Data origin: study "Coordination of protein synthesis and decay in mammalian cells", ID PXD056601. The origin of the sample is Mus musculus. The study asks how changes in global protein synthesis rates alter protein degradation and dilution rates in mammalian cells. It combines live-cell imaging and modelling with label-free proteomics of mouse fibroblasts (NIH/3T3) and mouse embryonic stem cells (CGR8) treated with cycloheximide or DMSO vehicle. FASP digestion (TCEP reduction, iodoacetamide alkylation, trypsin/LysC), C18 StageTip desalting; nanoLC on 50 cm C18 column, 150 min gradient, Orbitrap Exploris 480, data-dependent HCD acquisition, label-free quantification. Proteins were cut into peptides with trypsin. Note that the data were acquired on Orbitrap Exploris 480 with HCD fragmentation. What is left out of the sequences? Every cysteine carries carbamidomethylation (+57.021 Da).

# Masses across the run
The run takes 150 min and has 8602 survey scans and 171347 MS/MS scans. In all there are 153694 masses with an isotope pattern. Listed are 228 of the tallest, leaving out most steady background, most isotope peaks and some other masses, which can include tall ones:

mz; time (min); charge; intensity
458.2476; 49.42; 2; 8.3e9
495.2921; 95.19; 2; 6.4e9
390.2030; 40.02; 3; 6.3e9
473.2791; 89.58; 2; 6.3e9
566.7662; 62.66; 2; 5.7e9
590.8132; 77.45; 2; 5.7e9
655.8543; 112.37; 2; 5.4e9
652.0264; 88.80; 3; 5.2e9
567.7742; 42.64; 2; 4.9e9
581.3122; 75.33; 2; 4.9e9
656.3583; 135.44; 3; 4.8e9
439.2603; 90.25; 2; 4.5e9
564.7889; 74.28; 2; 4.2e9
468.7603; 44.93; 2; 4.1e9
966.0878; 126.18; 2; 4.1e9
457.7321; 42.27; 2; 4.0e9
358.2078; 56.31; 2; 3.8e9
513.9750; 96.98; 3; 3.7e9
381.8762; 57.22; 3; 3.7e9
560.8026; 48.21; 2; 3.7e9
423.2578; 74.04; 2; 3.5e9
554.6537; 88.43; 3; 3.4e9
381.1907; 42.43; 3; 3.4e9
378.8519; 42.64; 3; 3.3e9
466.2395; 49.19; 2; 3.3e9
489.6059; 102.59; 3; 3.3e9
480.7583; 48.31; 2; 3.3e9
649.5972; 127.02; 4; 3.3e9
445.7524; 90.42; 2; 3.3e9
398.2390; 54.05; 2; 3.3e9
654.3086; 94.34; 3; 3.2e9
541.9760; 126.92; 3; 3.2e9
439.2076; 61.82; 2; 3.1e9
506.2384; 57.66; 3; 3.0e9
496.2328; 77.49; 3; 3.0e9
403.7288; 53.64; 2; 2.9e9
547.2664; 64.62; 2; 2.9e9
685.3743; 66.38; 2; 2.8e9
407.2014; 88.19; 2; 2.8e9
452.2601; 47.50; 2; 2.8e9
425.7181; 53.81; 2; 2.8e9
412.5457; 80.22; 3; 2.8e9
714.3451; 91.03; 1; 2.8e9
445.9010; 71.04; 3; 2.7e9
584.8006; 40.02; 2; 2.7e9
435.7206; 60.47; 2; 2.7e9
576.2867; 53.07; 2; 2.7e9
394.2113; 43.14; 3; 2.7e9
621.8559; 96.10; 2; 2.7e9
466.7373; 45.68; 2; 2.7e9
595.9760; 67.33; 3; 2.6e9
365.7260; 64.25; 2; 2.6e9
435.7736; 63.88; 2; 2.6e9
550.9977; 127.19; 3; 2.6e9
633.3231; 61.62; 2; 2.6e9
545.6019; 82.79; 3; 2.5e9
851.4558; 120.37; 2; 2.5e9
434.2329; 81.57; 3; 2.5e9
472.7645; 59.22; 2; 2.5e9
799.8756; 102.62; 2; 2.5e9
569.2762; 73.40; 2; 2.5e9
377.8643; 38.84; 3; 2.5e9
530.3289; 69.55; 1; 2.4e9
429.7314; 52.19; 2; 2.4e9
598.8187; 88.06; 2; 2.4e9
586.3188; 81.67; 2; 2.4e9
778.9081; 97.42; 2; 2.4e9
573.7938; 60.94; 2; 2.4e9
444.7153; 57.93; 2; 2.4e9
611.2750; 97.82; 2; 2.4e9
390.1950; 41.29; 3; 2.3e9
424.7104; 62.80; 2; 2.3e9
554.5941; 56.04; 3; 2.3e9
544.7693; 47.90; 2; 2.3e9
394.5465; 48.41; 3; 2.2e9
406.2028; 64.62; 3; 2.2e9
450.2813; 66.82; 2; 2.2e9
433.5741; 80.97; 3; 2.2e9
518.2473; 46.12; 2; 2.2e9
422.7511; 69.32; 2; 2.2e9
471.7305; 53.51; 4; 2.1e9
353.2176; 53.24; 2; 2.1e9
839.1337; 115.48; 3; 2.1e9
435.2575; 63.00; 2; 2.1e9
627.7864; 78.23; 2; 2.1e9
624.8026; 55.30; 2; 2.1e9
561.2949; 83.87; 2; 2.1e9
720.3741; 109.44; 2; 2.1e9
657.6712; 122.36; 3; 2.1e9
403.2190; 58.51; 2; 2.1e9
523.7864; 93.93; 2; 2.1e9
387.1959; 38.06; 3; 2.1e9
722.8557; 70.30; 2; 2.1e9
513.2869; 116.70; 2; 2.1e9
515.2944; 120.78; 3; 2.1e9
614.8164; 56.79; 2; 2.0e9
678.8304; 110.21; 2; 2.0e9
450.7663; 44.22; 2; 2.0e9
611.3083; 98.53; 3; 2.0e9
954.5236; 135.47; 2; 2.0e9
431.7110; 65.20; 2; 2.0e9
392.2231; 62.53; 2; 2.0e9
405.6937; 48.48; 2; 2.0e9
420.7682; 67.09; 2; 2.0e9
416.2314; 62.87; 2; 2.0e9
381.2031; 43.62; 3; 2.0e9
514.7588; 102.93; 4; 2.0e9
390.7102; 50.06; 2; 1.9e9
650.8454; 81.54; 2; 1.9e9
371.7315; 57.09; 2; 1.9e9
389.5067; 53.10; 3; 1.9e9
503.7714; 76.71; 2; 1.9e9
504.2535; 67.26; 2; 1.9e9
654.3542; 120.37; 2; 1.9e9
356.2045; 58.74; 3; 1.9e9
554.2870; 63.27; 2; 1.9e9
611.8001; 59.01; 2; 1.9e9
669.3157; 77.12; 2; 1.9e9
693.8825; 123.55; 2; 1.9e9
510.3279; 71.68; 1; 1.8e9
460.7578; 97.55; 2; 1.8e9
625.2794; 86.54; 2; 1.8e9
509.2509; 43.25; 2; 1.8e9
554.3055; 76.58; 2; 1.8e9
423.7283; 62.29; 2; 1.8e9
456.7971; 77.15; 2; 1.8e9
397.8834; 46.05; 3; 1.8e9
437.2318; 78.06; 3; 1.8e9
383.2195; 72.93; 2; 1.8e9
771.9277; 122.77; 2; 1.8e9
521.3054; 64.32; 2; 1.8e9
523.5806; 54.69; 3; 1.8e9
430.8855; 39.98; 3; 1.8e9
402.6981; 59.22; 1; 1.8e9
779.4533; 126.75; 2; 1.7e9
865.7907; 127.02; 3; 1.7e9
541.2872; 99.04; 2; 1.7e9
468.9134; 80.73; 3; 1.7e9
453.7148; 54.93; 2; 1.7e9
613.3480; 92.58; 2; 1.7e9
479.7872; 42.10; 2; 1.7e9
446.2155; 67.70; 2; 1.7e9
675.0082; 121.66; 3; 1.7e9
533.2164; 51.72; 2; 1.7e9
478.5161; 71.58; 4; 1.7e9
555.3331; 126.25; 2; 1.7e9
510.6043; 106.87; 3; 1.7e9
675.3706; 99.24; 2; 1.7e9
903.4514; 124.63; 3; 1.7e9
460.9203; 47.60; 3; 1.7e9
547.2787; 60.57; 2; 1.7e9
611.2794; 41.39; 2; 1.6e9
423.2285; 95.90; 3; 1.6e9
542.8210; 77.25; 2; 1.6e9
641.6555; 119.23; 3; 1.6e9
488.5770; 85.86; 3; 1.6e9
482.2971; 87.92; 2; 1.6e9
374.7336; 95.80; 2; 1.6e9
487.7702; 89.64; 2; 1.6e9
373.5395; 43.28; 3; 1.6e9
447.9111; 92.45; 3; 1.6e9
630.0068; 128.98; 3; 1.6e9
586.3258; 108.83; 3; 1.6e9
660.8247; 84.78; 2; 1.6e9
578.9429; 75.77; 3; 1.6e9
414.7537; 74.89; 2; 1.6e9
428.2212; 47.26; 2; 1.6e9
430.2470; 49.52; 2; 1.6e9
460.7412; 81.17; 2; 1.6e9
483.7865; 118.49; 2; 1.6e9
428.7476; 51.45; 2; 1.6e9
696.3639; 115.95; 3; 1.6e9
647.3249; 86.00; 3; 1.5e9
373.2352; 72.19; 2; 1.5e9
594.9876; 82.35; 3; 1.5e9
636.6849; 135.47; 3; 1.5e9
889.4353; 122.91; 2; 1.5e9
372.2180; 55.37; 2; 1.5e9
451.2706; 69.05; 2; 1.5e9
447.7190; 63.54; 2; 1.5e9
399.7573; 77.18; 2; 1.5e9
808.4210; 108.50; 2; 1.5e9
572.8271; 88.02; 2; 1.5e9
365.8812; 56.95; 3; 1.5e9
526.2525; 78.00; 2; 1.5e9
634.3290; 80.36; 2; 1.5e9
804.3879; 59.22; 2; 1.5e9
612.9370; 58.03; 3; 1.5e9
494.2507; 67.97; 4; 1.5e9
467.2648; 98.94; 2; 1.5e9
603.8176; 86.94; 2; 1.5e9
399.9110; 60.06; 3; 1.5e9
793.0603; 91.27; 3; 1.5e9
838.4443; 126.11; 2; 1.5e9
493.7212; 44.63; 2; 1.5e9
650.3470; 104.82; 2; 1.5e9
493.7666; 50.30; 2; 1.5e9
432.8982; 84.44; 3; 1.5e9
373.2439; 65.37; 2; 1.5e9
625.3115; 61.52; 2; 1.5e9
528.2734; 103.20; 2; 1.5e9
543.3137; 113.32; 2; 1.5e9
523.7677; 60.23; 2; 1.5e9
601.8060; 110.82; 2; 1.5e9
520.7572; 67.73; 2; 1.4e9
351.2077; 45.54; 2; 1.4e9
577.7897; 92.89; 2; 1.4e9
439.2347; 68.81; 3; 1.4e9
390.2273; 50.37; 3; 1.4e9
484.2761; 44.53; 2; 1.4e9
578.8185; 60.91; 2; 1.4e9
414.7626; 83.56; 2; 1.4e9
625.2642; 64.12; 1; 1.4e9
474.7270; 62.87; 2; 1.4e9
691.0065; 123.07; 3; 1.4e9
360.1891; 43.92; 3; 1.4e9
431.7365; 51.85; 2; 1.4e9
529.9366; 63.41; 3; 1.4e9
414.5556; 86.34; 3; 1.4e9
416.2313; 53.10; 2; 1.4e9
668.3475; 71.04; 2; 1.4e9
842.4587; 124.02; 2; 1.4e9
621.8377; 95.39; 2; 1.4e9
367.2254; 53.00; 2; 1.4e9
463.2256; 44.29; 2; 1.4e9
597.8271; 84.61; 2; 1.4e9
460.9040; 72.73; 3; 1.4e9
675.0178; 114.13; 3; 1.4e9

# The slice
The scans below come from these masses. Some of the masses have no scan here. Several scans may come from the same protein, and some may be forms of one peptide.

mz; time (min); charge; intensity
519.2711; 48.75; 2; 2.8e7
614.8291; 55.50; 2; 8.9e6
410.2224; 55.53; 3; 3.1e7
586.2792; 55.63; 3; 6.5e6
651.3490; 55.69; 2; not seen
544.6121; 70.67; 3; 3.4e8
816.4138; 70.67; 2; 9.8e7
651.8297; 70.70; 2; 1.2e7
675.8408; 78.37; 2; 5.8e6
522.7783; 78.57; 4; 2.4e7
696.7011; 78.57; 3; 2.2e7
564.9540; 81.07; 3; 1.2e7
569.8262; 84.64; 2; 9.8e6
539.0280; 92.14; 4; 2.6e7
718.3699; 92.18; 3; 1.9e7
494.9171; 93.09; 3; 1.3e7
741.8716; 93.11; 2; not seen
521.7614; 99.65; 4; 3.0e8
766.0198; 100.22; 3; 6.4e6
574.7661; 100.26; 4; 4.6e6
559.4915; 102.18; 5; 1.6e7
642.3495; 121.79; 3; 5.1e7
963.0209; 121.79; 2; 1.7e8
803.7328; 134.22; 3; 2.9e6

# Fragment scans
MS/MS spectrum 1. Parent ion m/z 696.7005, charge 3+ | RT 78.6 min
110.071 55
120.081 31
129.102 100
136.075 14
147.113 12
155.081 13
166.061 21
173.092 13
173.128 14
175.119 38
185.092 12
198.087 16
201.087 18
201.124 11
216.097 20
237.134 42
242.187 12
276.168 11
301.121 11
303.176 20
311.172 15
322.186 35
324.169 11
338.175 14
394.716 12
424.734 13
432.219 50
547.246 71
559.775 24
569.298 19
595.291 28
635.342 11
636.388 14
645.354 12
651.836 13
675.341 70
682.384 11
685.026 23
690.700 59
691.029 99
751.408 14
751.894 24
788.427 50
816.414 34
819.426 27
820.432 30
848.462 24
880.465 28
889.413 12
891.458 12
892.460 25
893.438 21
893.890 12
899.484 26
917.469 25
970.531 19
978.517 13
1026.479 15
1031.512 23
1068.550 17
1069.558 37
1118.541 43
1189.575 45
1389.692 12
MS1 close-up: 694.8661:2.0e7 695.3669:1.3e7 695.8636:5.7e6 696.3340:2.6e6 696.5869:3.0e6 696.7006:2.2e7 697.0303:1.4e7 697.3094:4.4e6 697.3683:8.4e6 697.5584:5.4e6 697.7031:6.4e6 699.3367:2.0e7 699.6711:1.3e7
Fragment ions:
175.119: y1 +R
303.176: y3 +GA
432.219: y4 +E
547.246: y5 +D
675.341: y6 +K
338.175: y6²⁺
788.427: y7 +L
394.716: y7²⁺
917.469: y8 +E
1031.512: y9 +N
1118.541: y10 +S
559.775: y10²⁺
1189.575: y11 +A
595.291: y11²⁺
651.836: y12²⁺ +L
1389.692: y13 +S
751.894: y14²⁺ +L
816.414: y15²⁺ +E
880.465: y16²⁺ +K
216.097: b2 +QS
198.087: b2-H2O
311.172: b3-H2O
569.298: b5-NH3
820.432: b15-NH3²⁺
690.700: prec-H2O³⁺
691.029: prec-NH3³⁺
173.128: int SL-CO
201.124: int SL
242.187: int LK
Best candidate: QSLKELSLASNELKDEGAR (very high)
Protein: Ribonuclease inhibitor (Rnh1, Q91VI7)

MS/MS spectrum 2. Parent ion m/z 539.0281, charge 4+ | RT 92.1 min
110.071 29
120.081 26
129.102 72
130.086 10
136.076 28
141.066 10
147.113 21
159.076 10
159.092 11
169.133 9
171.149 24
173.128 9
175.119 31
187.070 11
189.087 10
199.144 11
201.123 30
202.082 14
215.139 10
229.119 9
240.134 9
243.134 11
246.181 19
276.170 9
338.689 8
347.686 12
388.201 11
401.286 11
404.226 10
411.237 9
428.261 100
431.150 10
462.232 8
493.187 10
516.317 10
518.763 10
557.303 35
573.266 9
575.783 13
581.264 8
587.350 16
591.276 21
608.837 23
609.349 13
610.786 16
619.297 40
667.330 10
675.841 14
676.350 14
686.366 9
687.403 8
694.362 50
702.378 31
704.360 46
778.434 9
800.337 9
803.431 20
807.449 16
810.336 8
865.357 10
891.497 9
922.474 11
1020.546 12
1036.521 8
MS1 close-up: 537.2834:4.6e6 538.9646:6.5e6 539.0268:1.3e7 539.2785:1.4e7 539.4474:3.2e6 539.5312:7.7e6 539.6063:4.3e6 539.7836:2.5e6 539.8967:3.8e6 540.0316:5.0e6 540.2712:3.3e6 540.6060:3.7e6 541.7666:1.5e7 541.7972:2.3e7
Fragment ions:
175.119: y1 +R
428.261: y4 +PGV
557.303: y5 +E
694.362: y6 +H
347.686: y6²⁺
807.449: y7 +L
404.226: y7²⁺
922.474: y8 +D
1036.521: y9 +N
518.763: y9²⁺
575.783: y10²⁺ +N
619.297: y11²⁺ +S
675.841: y12²⁺ +L
187.070: b2 +AD
462.232: b4 +FK
591.276: b5 +E
704.360: b6 +L
803.431: b7 +V
411.237: y4-NH3
676.350: y6-H2O
610.786: y11-NH3²⁺
667.330: y12-NH3²⁺
573.266: b5-H2O
159.076: a2
173.128: int LS-CO
201.123: int LS
202.082: int SN
215.139: int EL-CO
229.119: int DL
243.134: int EL
276.170: int FK
431.150: int SNND
110.071: imm. H
120.081: imm. F
Best candidate: ADFKELVLSNNDLHEPGVR (very high)
Protein: Ribonuclease inhibitor (Rnh1, Q91VI7)

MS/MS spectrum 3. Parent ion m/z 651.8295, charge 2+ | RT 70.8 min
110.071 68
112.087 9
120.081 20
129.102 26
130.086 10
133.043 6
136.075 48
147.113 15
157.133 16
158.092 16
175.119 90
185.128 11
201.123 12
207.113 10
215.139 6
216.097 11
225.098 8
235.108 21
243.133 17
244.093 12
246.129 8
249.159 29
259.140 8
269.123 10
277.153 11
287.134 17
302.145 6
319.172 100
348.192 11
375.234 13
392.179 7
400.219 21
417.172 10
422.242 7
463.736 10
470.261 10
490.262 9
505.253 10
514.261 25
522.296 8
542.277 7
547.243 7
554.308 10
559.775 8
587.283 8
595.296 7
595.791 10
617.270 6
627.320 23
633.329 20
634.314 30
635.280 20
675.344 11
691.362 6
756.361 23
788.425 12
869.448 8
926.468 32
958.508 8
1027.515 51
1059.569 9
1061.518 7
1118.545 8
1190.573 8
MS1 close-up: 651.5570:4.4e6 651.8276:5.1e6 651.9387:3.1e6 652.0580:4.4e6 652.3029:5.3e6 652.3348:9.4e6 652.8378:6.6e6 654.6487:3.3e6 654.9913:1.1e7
Against scan 1, the neutral mass is about 785.44 Da lighter. The peaks in common include scan 1's y1, y5, y6, y7, y10, y10²⁺ and y11²⁺.
Fragment ions:
175.119: y1 +R
547.243: y5
675.344: y6 +K
788.425: y7 +L
1118.545: y10 +SNE
559.775: y10²⁺
595.296: y11²⁺ +A
185.128: b2 +LA
158.092: y1-NH3
157.133: a2
112.087: imm. R-NH3
Best candidate: LASNELKDEGAR (high)
Protein: Ribonuclease inhibitor (Rnh1, Q91VI7)

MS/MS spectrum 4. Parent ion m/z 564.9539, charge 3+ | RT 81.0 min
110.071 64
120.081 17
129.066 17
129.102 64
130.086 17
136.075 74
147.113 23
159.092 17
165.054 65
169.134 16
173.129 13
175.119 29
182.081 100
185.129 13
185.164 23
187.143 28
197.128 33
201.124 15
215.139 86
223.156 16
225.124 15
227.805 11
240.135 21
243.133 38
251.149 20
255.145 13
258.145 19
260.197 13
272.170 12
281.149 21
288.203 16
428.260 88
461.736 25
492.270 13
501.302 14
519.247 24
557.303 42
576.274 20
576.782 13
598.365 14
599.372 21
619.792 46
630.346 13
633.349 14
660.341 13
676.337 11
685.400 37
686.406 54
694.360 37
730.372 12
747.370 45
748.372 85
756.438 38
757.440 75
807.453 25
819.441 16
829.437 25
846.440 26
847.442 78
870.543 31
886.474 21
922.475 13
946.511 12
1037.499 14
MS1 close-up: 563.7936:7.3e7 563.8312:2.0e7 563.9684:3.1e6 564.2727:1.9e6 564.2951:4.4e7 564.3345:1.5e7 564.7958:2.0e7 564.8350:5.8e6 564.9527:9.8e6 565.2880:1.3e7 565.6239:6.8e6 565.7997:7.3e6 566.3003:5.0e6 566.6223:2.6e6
Compared with scan 2, this peptide measures about 460.24 Da lighter. Shared peaks include scan 2's y1, y4, y5, y6, y7 and y8.
Fragment ions:
175.119: y1 +R
428.260: y4 +PGV
557.303: y5 +E
694.360: y6 +H
807.453: y7 +L
922.475: y8 +D
461.736: y8²⁺
1037.499: y9 +N[+0.9840]
519.247: y9²⁺
576.274: y10²⁺ +N
619.792: y11²⁺ +S
676.337: y12²⁺ +L
243.133: b2 +EL
225.124: b2-H2O
215.139: a2
110.071: imm. H
Best candidate: ELVLSNN[+0.9840]DLHEPGVR (very high)
Protein: Ribonuclease inhibitor (Rnh1, Q91VI7)

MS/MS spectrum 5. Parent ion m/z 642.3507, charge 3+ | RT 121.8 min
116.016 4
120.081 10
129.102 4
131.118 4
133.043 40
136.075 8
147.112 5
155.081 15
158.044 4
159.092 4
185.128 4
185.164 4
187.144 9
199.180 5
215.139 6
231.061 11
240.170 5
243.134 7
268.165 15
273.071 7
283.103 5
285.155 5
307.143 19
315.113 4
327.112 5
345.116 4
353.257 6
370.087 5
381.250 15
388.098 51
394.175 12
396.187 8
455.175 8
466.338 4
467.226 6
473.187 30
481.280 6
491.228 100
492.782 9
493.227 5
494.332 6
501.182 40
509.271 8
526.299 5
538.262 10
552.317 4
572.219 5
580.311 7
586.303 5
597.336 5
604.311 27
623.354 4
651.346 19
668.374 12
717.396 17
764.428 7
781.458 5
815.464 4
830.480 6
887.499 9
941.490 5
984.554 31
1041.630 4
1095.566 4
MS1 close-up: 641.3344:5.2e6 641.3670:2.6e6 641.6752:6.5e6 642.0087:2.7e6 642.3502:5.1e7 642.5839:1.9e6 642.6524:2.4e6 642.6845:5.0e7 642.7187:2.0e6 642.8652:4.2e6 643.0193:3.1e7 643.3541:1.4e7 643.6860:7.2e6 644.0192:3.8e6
Fragment ions:
147.112: y1 +K
307.143: y2 +C
394.175: y3 +S
491.228: y4 +P
604.311: y5 +L
717.396: y6 +L
830.480: y7 +L
887.499: y8 +G
984.554: y9 +P
492.782: y9²⁺
285.155: b3 +LGN
526.299: b6 +AGI
597.336: b7 +A
668.374: b8 +A
781.458: b9 +L
941.490: b10 +C
1095.566: b12 +PG
129.102: y1-H2O
586.303: y5-H2O
396.187: b5-NH3
509.271: b6-NH3
580.311: b7-NH3
651.346: b8-NH3
764.428: b9-NH3
155.081: int PG
185.128: int IA
268.165: int PGL
315.113: int CPG
381.250: int PGLL
494.332: int PGLLL
133.043: imm. C(cam)
Best candidate: LGNAGIAALCPGLLLPSCK (very high)
Protein: Ribonuclease inhibitor (Rnh1, Q91VI7)

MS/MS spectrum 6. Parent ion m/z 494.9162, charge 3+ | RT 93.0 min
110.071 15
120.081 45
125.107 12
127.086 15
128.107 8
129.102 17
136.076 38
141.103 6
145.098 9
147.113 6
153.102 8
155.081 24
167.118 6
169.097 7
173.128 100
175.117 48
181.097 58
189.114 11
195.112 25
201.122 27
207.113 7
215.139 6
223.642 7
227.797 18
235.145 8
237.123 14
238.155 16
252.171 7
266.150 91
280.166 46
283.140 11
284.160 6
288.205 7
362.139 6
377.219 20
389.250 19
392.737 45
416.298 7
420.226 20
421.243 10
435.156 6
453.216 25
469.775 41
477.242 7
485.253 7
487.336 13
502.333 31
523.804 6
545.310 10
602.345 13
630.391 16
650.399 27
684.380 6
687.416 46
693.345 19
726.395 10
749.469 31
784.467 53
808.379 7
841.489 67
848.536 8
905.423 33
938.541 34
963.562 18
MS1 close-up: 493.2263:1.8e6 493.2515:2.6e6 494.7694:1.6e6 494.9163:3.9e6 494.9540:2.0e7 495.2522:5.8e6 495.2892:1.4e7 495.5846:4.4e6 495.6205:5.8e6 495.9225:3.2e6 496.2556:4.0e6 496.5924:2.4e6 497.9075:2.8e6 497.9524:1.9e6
Fragment ions:
175.117: y1 +R
485.253: y3 +YF
693.345: y5 +AH
808.379: y6 +D
905.423: y7 +P
453.216: y7²⁺
201.122: b2 +LS
173.128: a2
110.071: imm. H
120.081: imm. F
136.076: imm. Y
Best candidate: LSLTYPDAHYFR (very high)
Protein: Sphingomyelin phosphodiesterase 2 (Smpd2, O70572)
Probably mixed in: TVTAM[+15.9949]DVVYALKR [z=3] - y3 416.298, y4 487.336, y5 650.399, y6 749.469, y7 848.536, y8 963.562

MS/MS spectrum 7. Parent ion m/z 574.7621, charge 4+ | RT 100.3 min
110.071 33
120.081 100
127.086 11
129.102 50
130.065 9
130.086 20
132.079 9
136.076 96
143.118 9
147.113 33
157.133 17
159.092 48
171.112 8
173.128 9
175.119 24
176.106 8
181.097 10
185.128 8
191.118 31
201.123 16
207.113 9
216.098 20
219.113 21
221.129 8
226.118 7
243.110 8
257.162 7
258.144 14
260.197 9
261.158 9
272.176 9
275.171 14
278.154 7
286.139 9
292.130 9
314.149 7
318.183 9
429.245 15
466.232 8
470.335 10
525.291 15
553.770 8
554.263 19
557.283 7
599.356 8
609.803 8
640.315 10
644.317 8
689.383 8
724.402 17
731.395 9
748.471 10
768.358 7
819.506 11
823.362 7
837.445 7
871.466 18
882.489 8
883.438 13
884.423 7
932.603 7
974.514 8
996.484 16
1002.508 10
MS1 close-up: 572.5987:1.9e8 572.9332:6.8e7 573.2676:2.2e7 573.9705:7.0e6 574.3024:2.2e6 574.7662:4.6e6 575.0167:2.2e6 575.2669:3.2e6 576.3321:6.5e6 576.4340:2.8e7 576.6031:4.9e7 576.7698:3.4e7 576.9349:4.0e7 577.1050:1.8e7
Fragment ions:
175.119: y1 +R
525.291: y4 +HNV
640.315: y5 +D
996.484: y8 +LDQ
644.317: y10²⁺ +YQ
823.362: b7
257.162: y2-NH3
553.770: y9-H2O²⁺
554.263: y9-NH3²⁺
226.118: b2-H2O
286.139: int DGL
110.071: imm. H
136.076: imm. Y
159.092: imm. W
Best candidate: DKDGLMYWYQLDQDHNVR (high)
Protein: Remodeling and spacing factor 1 (Rsf1, E9PWW9)

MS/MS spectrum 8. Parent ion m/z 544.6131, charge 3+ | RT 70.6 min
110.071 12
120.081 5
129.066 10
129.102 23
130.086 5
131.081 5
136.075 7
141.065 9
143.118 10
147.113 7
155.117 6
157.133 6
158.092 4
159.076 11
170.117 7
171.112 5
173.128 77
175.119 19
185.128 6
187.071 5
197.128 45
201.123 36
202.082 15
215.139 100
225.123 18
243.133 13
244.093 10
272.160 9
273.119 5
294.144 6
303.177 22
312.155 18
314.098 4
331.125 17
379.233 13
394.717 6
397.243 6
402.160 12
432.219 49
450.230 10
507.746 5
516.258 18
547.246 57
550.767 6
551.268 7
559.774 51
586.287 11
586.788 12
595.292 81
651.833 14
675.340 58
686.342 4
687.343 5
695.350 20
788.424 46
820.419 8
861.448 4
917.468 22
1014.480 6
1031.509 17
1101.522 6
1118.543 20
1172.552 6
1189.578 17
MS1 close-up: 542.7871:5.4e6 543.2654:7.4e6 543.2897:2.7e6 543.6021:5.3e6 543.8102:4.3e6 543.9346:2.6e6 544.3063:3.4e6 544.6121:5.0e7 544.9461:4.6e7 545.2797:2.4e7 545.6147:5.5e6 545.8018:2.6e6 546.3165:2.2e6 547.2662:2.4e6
Relative to scan 3, this peptide measures about 329.17 Da heavier. Shared peaks include that scan's y1, y5, y6, y7, y10, y10²⁺ and y11²⁺.
Fragment ions:
175.119: y1 +R
303.177: y3 +GA
432.219: y4 +E
547.246: y5 +D
675.340: y6 +K
788.424: y7 +L
394.717: y7²⁺
917.468: y8 +E
1031.509: y9 +N
516.258: y9²⁺
1118.543: y10 +S
559.774: y10²⁺
1189.578: y11 +A
595.292: y11²⁺
651.833: y12²⁺ +L
695.350: y13²⁺ +S
243.133: b2 +EL
158.092: y1-NH3
450.230: y8-H2O²⁺
1014.480: y9-NH3
507.746: y9-NH3²⁺
1101.522: y10-NH3
550.767: y10-H2O²⁺
1172.552: y11-NH3
586.287: y11-H2O²⁺
686.342: y13-H2O²⁺
225.123: b2-H2O
312.155: b3-H2O
215.139: a2
129.066: int GA
131.081: int AS-CO
141.065: int AS-H2O
157.133: int LA-CO
159.076: int AS
173.128: int LS-CO
185.128: int LA
187.071: int EG
201.123: int LS
202.082: int SN
244.093: int NE
272.160: int SLA
273.119: int ASN
331.125: int SNE
402.160: int ASNE
551.268: y10-H2O²⁺ isotope
586.788: y11-H2O²⁺ isotope
Best candidate: ELSLASNELKDEGAR (very high)
Protein: Ribonuclease inhibitor (Rnh1, Q91VI7)

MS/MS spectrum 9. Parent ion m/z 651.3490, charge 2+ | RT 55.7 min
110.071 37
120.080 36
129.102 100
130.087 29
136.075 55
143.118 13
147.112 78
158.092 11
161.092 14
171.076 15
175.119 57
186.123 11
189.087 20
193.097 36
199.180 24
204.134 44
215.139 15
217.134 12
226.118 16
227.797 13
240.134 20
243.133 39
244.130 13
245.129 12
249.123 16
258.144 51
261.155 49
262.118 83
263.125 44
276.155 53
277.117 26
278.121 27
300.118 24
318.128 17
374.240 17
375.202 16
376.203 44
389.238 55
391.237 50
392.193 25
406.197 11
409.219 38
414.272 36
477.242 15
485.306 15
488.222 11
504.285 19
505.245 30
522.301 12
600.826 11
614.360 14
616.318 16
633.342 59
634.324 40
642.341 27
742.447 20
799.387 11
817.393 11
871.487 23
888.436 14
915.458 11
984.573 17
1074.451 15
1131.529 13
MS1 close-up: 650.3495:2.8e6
Fragment ions:
147.112: y1 +K
204.134: y2 +G
414.272: y4 +PL
485.306: y5 +A
742.447: y7 +KE
871.487: y8 +E
984.573: y9 +L
600.826: y11²⁺ +SE
189.087: b2 +TS
318.128: b3 +E
817.393: b7
888.436: b8 +A
129.102: y1-H2O
130.087: y1-NH3
186.123: y2-H2O
171.076: b2-H2O
300.118: b3-H2O
799.387: b7-H2O
161.092: a2
642.341: prec-H2O²⁺
Best candidate: TSELEKEAPLGK (very high)
Protein: Remodeling and spacing factor 1 (Rsf1, E9PWW9)

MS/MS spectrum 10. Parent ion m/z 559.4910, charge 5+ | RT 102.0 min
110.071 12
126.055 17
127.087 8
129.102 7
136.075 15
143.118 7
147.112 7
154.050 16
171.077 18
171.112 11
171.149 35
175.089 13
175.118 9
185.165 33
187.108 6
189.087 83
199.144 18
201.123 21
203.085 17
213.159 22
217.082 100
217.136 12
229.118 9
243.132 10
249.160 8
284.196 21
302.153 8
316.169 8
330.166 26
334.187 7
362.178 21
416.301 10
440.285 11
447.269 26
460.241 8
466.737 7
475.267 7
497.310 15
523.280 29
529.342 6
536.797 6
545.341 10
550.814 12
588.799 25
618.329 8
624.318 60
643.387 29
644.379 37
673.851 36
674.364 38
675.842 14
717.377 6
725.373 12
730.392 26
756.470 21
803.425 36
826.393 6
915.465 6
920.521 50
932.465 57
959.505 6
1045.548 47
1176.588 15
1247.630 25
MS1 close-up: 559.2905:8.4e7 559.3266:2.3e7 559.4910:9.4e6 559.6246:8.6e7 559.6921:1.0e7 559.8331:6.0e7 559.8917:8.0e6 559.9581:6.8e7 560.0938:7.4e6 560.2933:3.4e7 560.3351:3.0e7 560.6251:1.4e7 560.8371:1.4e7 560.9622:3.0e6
Fragment ions: none made
Best candidate: unidentified
Part of the spectrum fits: SELVAMLEEEELRK [z=3] - y1 147.112, b2 217.082, b3 330.166, y3 416.301, y4 545.341, y6 803.425, y7 932.465, y8 1045.548, y9 1176.588, y10 1247.630

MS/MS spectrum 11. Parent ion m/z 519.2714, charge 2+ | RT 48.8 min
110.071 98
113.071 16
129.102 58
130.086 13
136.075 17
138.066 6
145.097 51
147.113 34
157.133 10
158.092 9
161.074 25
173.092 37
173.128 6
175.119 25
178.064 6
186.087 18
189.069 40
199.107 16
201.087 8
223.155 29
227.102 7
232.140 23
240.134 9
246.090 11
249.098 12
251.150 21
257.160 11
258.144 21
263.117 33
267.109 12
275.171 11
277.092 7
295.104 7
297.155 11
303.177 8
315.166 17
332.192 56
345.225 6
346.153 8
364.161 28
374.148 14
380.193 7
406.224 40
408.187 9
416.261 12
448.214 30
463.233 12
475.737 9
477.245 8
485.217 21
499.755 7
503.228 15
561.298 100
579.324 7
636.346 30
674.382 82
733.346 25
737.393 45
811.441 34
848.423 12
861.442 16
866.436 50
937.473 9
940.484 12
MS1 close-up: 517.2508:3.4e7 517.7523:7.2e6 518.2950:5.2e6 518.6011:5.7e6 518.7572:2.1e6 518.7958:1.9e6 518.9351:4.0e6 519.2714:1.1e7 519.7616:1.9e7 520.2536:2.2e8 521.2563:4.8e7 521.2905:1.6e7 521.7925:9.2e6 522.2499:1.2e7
Fragment ions:
175.119: y1 +R
232.140: y2 +G
448.214: y4 +SE
561.298: y5 +I
674.382: y6 +I
811.441: y7 +H
406.224: y7²⁺
940.484: y8 +E
227.102: b2 +PE
364.161: b3 +H
477.245: b4 +I
158.092: y1-NH3
346.153: b3-H2O
199.107: a2
380.193: int EHI
110.071: imm. H
Best candidate: PEHIISEGR (very high)
Protein: 3-mercaptopyruvate sulfurtransferase (Mpst, Q99J99)

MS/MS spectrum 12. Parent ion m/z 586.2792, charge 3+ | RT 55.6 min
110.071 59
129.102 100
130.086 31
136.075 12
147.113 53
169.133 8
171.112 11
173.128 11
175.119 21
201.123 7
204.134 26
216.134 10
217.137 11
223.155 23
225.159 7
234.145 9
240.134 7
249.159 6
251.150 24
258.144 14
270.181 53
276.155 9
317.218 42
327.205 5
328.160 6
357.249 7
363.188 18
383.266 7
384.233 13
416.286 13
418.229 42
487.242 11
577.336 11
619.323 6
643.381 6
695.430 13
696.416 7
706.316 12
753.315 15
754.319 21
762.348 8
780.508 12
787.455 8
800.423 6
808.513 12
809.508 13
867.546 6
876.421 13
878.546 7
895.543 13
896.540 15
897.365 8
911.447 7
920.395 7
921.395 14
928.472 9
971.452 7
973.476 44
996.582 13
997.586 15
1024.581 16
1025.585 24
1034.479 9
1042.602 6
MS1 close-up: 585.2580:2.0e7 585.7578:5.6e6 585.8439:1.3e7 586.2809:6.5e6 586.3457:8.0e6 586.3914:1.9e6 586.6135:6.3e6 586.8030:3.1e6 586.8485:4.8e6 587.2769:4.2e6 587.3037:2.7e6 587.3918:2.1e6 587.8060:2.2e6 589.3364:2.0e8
Fragment ions:
175.119: y1 +R
706.316: y5
876.421: y7 +GI
973.476: y8 +P
487.242: y8²⁺
216.134: b2 +SK
762.348: y13-H2O²⁺
1034.479: b10-NH3
110.071: imm. H
Best candidate: SKSENHTPGIECLER (high)
Protein: Remodeling and spacing factor 1 (Rsf1, E9PWW9)
Probably mixed in: LNRPLTLSEK [z=2] - y1 147.113, y2 276.155, y3 363.188, b3 384.233, y7 787.455, b9 1024.581

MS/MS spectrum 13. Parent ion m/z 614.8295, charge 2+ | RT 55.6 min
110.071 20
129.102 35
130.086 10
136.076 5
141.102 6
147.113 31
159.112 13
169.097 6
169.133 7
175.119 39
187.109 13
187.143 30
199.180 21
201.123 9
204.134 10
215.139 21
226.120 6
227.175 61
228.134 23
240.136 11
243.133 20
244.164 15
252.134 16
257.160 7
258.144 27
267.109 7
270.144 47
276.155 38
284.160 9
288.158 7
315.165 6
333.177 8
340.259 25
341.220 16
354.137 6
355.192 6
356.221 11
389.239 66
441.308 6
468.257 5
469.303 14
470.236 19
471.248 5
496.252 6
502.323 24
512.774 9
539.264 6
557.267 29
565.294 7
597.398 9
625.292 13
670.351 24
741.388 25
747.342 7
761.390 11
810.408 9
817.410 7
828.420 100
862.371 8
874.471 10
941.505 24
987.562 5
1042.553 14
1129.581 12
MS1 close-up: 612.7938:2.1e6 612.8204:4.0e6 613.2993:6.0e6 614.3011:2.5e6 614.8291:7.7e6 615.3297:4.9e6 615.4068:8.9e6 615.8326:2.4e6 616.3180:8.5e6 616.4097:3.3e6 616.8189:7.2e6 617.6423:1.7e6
Fragment ions:
147.113: y1 +K
204.134: y2 +G
333.177: y3 +E
470.236: y4 +H
557.267: y5 +S
670.351: y6 +L
741.388: y7 +A
828.420: y8 +S
941.505: y9 +I
1042.553: y10 +T
1129.581: y11 +S
565.294: y11²⁺
187.109: b2 +VS
288.158: b3 +T
129.102: y1-H2O
130.086: y1-NH3
315.165: y3-H2O
539.264: y5-H2O
810.408: y8-H2O
512.774: y10-H2O²⁺
169.097: b2-H2O
270.144: b3-H2O
159.112: a2
187.143: int TI-CO
201.123: int IS
215.139: int TI
267.109: int HE
354.137: int SHE
110.071: imm. H
Best candidate: VSTISALSHEGK (very high)
Protein: Remodeling and spacing factor 1 (Rsf1, E9PWW9)

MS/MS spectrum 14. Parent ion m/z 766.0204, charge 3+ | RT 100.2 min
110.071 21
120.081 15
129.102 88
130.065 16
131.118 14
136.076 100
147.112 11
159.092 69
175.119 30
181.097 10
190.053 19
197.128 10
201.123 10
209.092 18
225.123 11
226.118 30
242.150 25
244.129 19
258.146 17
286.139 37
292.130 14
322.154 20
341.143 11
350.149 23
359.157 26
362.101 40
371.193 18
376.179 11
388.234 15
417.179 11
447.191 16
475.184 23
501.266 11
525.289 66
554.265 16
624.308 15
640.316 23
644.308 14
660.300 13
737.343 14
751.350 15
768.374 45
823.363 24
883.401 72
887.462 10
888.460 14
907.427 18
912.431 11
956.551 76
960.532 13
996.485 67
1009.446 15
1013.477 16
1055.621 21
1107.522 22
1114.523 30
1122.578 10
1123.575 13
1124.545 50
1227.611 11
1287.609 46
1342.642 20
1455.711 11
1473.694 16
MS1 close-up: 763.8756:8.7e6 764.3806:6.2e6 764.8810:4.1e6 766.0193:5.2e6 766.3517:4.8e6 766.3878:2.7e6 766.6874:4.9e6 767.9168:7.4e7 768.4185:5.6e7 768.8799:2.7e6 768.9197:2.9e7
The same neutral mass as scan 7, at another charge and at about the same time. Shared peaks include that scan's b7, y1, y4, y5, y8 and y10²⁺.
Fragment ions:
175.119: y1 +R
388.234: y3 +NV
525.289: y4 +H
640.316: y5 +D
768.374: y6 +Q
883.401: y7 +D
996.485: y8 +L
1124.545: y9 +Q
1287.609: y10 +Y
644.308: y10²⁺
1473.694: y11 +W
737.343: y11²⁺
244.129: b2 +DK
359.157: b3 +D
660.300: b6 +GLM
823.363: b7 +Y
1009.446: b8 +W
751.350: y6-NH3
376.179: y6-NH3²⁺
1107.522: y9-NH3
554.265: y9-NH3²⁺
226.118: b2-H2O
341.143: b3-H2O
286.139: int DGL
292.130: int YQ
322.154: int YW-CO
350.149: int YW
417.179: int DGLM
110.071: imm. H
136.076: imm. Y
159.092: imm. W
Best candidate: DKDGLMYWYQLDQDHNVR (very high)
Protein: Remodeling and spacing factor 1 (Rsf1, E9PWW9)
Probably mixed in: IQEITEQLDITTSEYEKEK [z=3] - y1 147.112, b2 242.150, b3 371.193, y7 912.431, y8 1013.477, y9 1114.523, y10 1227.611, y11 1342.642

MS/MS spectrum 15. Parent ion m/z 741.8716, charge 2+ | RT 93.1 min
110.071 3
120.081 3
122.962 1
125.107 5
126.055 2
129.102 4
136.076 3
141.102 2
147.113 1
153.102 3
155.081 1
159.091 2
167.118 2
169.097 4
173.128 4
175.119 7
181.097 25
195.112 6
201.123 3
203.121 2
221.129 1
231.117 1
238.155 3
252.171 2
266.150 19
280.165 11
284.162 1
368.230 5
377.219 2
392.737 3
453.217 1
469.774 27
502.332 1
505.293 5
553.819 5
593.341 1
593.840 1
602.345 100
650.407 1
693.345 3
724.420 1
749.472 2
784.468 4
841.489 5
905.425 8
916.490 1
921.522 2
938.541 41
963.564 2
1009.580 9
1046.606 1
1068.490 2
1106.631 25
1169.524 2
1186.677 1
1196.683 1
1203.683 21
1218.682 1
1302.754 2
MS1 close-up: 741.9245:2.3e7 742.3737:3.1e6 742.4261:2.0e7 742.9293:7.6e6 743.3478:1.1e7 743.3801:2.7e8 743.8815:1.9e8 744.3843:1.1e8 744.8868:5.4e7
Same neutral mass as scan 6, at another charge and at about the same time. The peaks in common include scan 6's b2, y1, y5, y7 and y7²⁺.
Fragment ions:
175.119: y1 +R
693.345: y5
905.425: y7 +PD
453.217: y7²⁺
1068.490: y8 +Y
201.123: b2 +LS
173.128: a2
110.071: imm. H
120.081: imm. F
136.076: imm. Y
Best candidate: LSLTYPDAHYFR (high)
Protein: Sphingomyelin phosphodiesterase 2 (Smpd2, O70572)

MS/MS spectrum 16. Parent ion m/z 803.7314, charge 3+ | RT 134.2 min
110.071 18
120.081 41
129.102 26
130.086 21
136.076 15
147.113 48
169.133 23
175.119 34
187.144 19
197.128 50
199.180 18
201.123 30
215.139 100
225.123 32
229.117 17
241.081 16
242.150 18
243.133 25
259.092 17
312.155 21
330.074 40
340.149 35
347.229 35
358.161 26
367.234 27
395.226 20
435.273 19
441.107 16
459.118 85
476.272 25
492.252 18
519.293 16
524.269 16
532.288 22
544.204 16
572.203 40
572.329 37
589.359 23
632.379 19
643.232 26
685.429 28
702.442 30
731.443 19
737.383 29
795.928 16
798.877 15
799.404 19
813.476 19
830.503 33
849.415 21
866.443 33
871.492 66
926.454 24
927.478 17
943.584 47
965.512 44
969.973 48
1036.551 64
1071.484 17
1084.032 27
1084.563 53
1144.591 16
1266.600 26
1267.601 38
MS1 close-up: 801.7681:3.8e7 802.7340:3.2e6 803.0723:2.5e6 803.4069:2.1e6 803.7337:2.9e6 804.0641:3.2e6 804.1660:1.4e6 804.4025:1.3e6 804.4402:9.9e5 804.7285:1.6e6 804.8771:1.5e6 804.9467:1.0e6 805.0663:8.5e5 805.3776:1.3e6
Fragment ions: none made
Best candidate: unknown

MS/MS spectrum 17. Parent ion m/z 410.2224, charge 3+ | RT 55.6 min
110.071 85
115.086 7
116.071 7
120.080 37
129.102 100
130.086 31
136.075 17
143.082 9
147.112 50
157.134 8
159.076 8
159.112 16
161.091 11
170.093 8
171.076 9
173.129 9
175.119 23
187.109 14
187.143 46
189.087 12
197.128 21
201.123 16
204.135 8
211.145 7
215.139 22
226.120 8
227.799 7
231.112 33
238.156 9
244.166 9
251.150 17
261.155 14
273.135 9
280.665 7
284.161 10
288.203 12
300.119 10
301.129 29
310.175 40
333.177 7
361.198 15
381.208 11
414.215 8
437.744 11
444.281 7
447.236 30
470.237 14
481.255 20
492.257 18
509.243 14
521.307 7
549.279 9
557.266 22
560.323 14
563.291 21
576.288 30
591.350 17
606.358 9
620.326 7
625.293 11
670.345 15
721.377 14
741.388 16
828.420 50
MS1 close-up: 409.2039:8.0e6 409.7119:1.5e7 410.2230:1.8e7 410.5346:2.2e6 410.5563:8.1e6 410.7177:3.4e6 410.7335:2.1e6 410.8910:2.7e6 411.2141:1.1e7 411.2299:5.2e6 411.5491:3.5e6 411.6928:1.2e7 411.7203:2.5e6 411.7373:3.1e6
Same neutral mass as scan 13, at another charge and at about the same time. Shared peaks include that scan's y1, y2, y3, y4, y5, y6, y7 and y8.
Fragment ions:
147.112: y1 +K
204.135: y2 +G
333.177: y3 +E
470.237: y4 +H
557.266: y5 +S
670.345: y6 +L
741.388: y7 +A
828.420: y8 +S
187.109: b2 +VS
129.102: y1-H2O
130.086: y1-NH3
159.112: a2
110.071: imm. H
Best candidate: VSTISALSHEGK (very high)
Protein: Remodeling and spacing factor 1 (Rsf1, E9PWW9)

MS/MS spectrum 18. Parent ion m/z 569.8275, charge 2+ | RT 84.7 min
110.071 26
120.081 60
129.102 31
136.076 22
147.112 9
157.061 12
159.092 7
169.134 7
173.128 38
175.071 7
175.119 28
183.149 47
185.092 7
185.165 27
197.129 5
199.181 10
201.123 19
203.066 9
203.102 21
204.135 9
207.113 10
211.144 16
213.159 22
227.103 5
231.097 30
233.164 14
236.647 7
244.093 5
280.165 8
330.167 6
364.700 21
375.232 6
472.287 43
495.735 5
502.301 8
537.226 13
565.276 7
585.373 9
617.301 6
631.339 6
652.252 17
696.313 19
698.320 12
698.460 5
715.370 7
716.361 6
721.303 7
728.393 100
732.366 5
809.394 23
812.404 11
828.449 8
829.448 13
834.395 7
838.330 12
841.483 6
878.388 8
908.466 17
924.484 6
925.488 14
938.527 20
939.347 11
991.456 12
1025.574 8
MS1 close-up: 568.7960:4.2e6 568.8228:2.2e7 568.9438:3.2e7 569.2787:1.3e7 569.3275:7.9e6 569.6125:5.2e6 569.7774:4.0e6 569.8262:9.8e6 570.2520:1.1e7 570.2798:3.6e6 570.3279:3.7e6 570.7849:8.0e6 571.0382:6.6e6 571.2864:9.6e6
Fragment ions:
175.119: y1 +R
502.301: y4 +EVV
631.339: y5 +E
728.393: y6 +P
364.700: y6²⁺
841.483: y7 +I
938.527: y8 +P
201.123: b2 +LS
280.165: b3-H2O
173.128: a2
Best candidate: LSPIPEEVVR (very high)
Protein: Remodeling and spacing factor 1 (Rsf1, E9PWW9)
Probably mixed in: TEVLMENFR [z=2] - b2 231.097, b3 330.167, y4 565.276, y5 696.313, y6 809.394, y7 908.466

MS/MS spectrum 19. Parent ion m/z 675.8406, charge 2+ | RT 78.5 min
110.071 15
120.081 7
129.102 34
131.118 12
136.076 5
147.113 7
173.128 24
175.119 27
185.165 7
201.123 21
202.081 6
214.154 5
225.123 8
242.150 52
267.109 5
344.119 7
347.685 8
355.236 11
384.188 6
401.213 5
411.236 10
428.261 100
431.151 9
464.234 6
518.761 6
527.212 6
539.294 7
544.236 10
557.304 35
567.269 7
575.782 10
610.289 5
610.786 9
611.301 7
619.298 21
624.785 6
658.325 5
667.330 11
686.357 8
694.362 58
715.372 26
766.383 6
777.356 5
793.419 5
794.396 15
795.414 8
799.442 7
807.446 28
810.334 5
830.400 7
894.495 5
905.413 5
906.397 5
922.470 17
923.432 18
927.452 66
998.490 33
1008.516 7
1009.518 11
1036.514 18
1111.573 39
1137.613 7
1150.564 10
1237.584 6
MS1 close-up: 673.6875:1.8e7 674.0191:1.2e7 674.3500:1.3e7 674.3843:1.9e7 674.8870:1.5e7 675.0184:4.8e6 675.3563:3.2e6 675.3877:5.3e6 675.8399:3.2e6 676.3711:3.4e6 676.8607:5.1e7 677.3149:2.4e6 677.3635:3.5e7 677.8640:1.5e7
Compared with scan 2, this peptide measures about 802.42 Da lighter. Recurring here: that scan's y6, y6²⁺, y7, y8, y9, y9²⁺, y10²⁺ and y11²⁺.
Fragment ions:
175.119: y1 +R
428.261: y4 +PGV
557.304: y5 +E
694.362: y6 +H
347.685: y6²⁺
807.446: y7 +L
922.470: y8 +D
1036.514: y9 +N
518.761: y9²⁺
1150.564: y10 +N
575.782: y10²⁺
1237.584: y11 +S
619.298: y11²⁺
201.123: b2 +LS
544.236: b5 +NND
411.236: y4-NH3
539.294: y5-H2O
567.269: y10-NH3²⁺
610.289: y11-H2O²⁺
610.786: y11-NH3²⁺
527.212: b5-NH3
777.356: b7-NH3
905.413: b8-H2O
906.397: b8-NH3
173.128: a2
667.330: prec-NH3²⁺
202.081: int SN
267.109: int HE
344.119: int NND
431.151: int SNND
110.071: imm. H
Best candidate: LSNNDLHEPGVR (very high)
Protein: Ribonuclease inhibitor (Rnh1, Q91VI7)

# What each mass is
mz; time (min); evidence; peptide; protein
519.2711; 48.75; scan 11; PEHIISEGR; Mpst
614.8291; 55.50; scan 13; VSTISALSHEGK; Rsf1
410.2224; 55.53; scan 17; VSTISALSHEGK; Rsf1
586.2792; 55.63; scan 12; SKSENHTPGIECLER; Rsf1
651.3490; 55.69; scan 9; TSELEKEAPLGK; Rsf1
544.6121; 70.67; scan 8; ELSLASNELKDEGAR; Rnh1
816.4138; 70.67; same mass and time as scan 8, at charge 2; ELSLASNELKDEGAR; Rnh1
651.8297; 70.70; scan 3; LASNELKDEGAR; Rnh1
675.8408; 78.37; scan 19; LSNNDLHEPGVR; Rnh1
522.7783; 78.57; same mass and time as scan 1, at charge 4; QSLKELSLASNELKDEGAR; Rnh1
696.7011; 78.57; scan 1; QSLKELSLASNELKDEGAR; Rnh1
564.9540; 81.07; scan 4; ELVLSNN[+0.9840]DLHEPGVR; Rnh1
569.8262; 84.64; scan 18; LSPIPEEVVR; Rsf1
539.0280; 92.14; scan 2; ADFKELVLSNNDLHEPGVR; Rnh1
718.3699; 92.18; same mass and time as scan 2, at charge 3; ADFKELVLSNNDLHEPGVR; Rnh1
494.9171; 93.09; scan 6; LSLTYPDAHYFR; Smpd2
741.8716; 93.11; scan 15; LSLTYPDAHYFR; Smpd2
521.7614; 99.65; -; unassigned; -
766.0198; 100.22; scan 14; DKDGLMYWYQLDQDHNVR; Rsf1
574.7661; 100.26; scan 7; DKDGLMYWYQLDQDHNVR; Rsf1
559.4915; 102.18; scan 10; unassigned; -
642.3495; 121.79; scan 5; LGNAGIAALCPGLLLPSCK; Rnh1
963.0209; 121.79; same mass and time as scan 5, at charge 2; LGNAGIAALCPGLLLPSCK; Rnh1
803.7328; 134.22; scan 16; unassigned; -

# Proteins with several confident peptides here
- Scans 1, 2, 3, 4, 5, 8 and 19: 7 peptides of Ribonuclease inhibitor (Rnh1, Q91VI7). These scans cover residues 165-183, 234-252 and 279-297 of its 456 residues.
- Scans 7, 9, 12, 13, 14, 17 and 18: 5 peptides of Remodeling and spacing factor 1 (Rsf1, E9PWW9). These scans cover residues 162-179, 432-443, 504-515, 577-591 and 607-616 of its 1441 residues.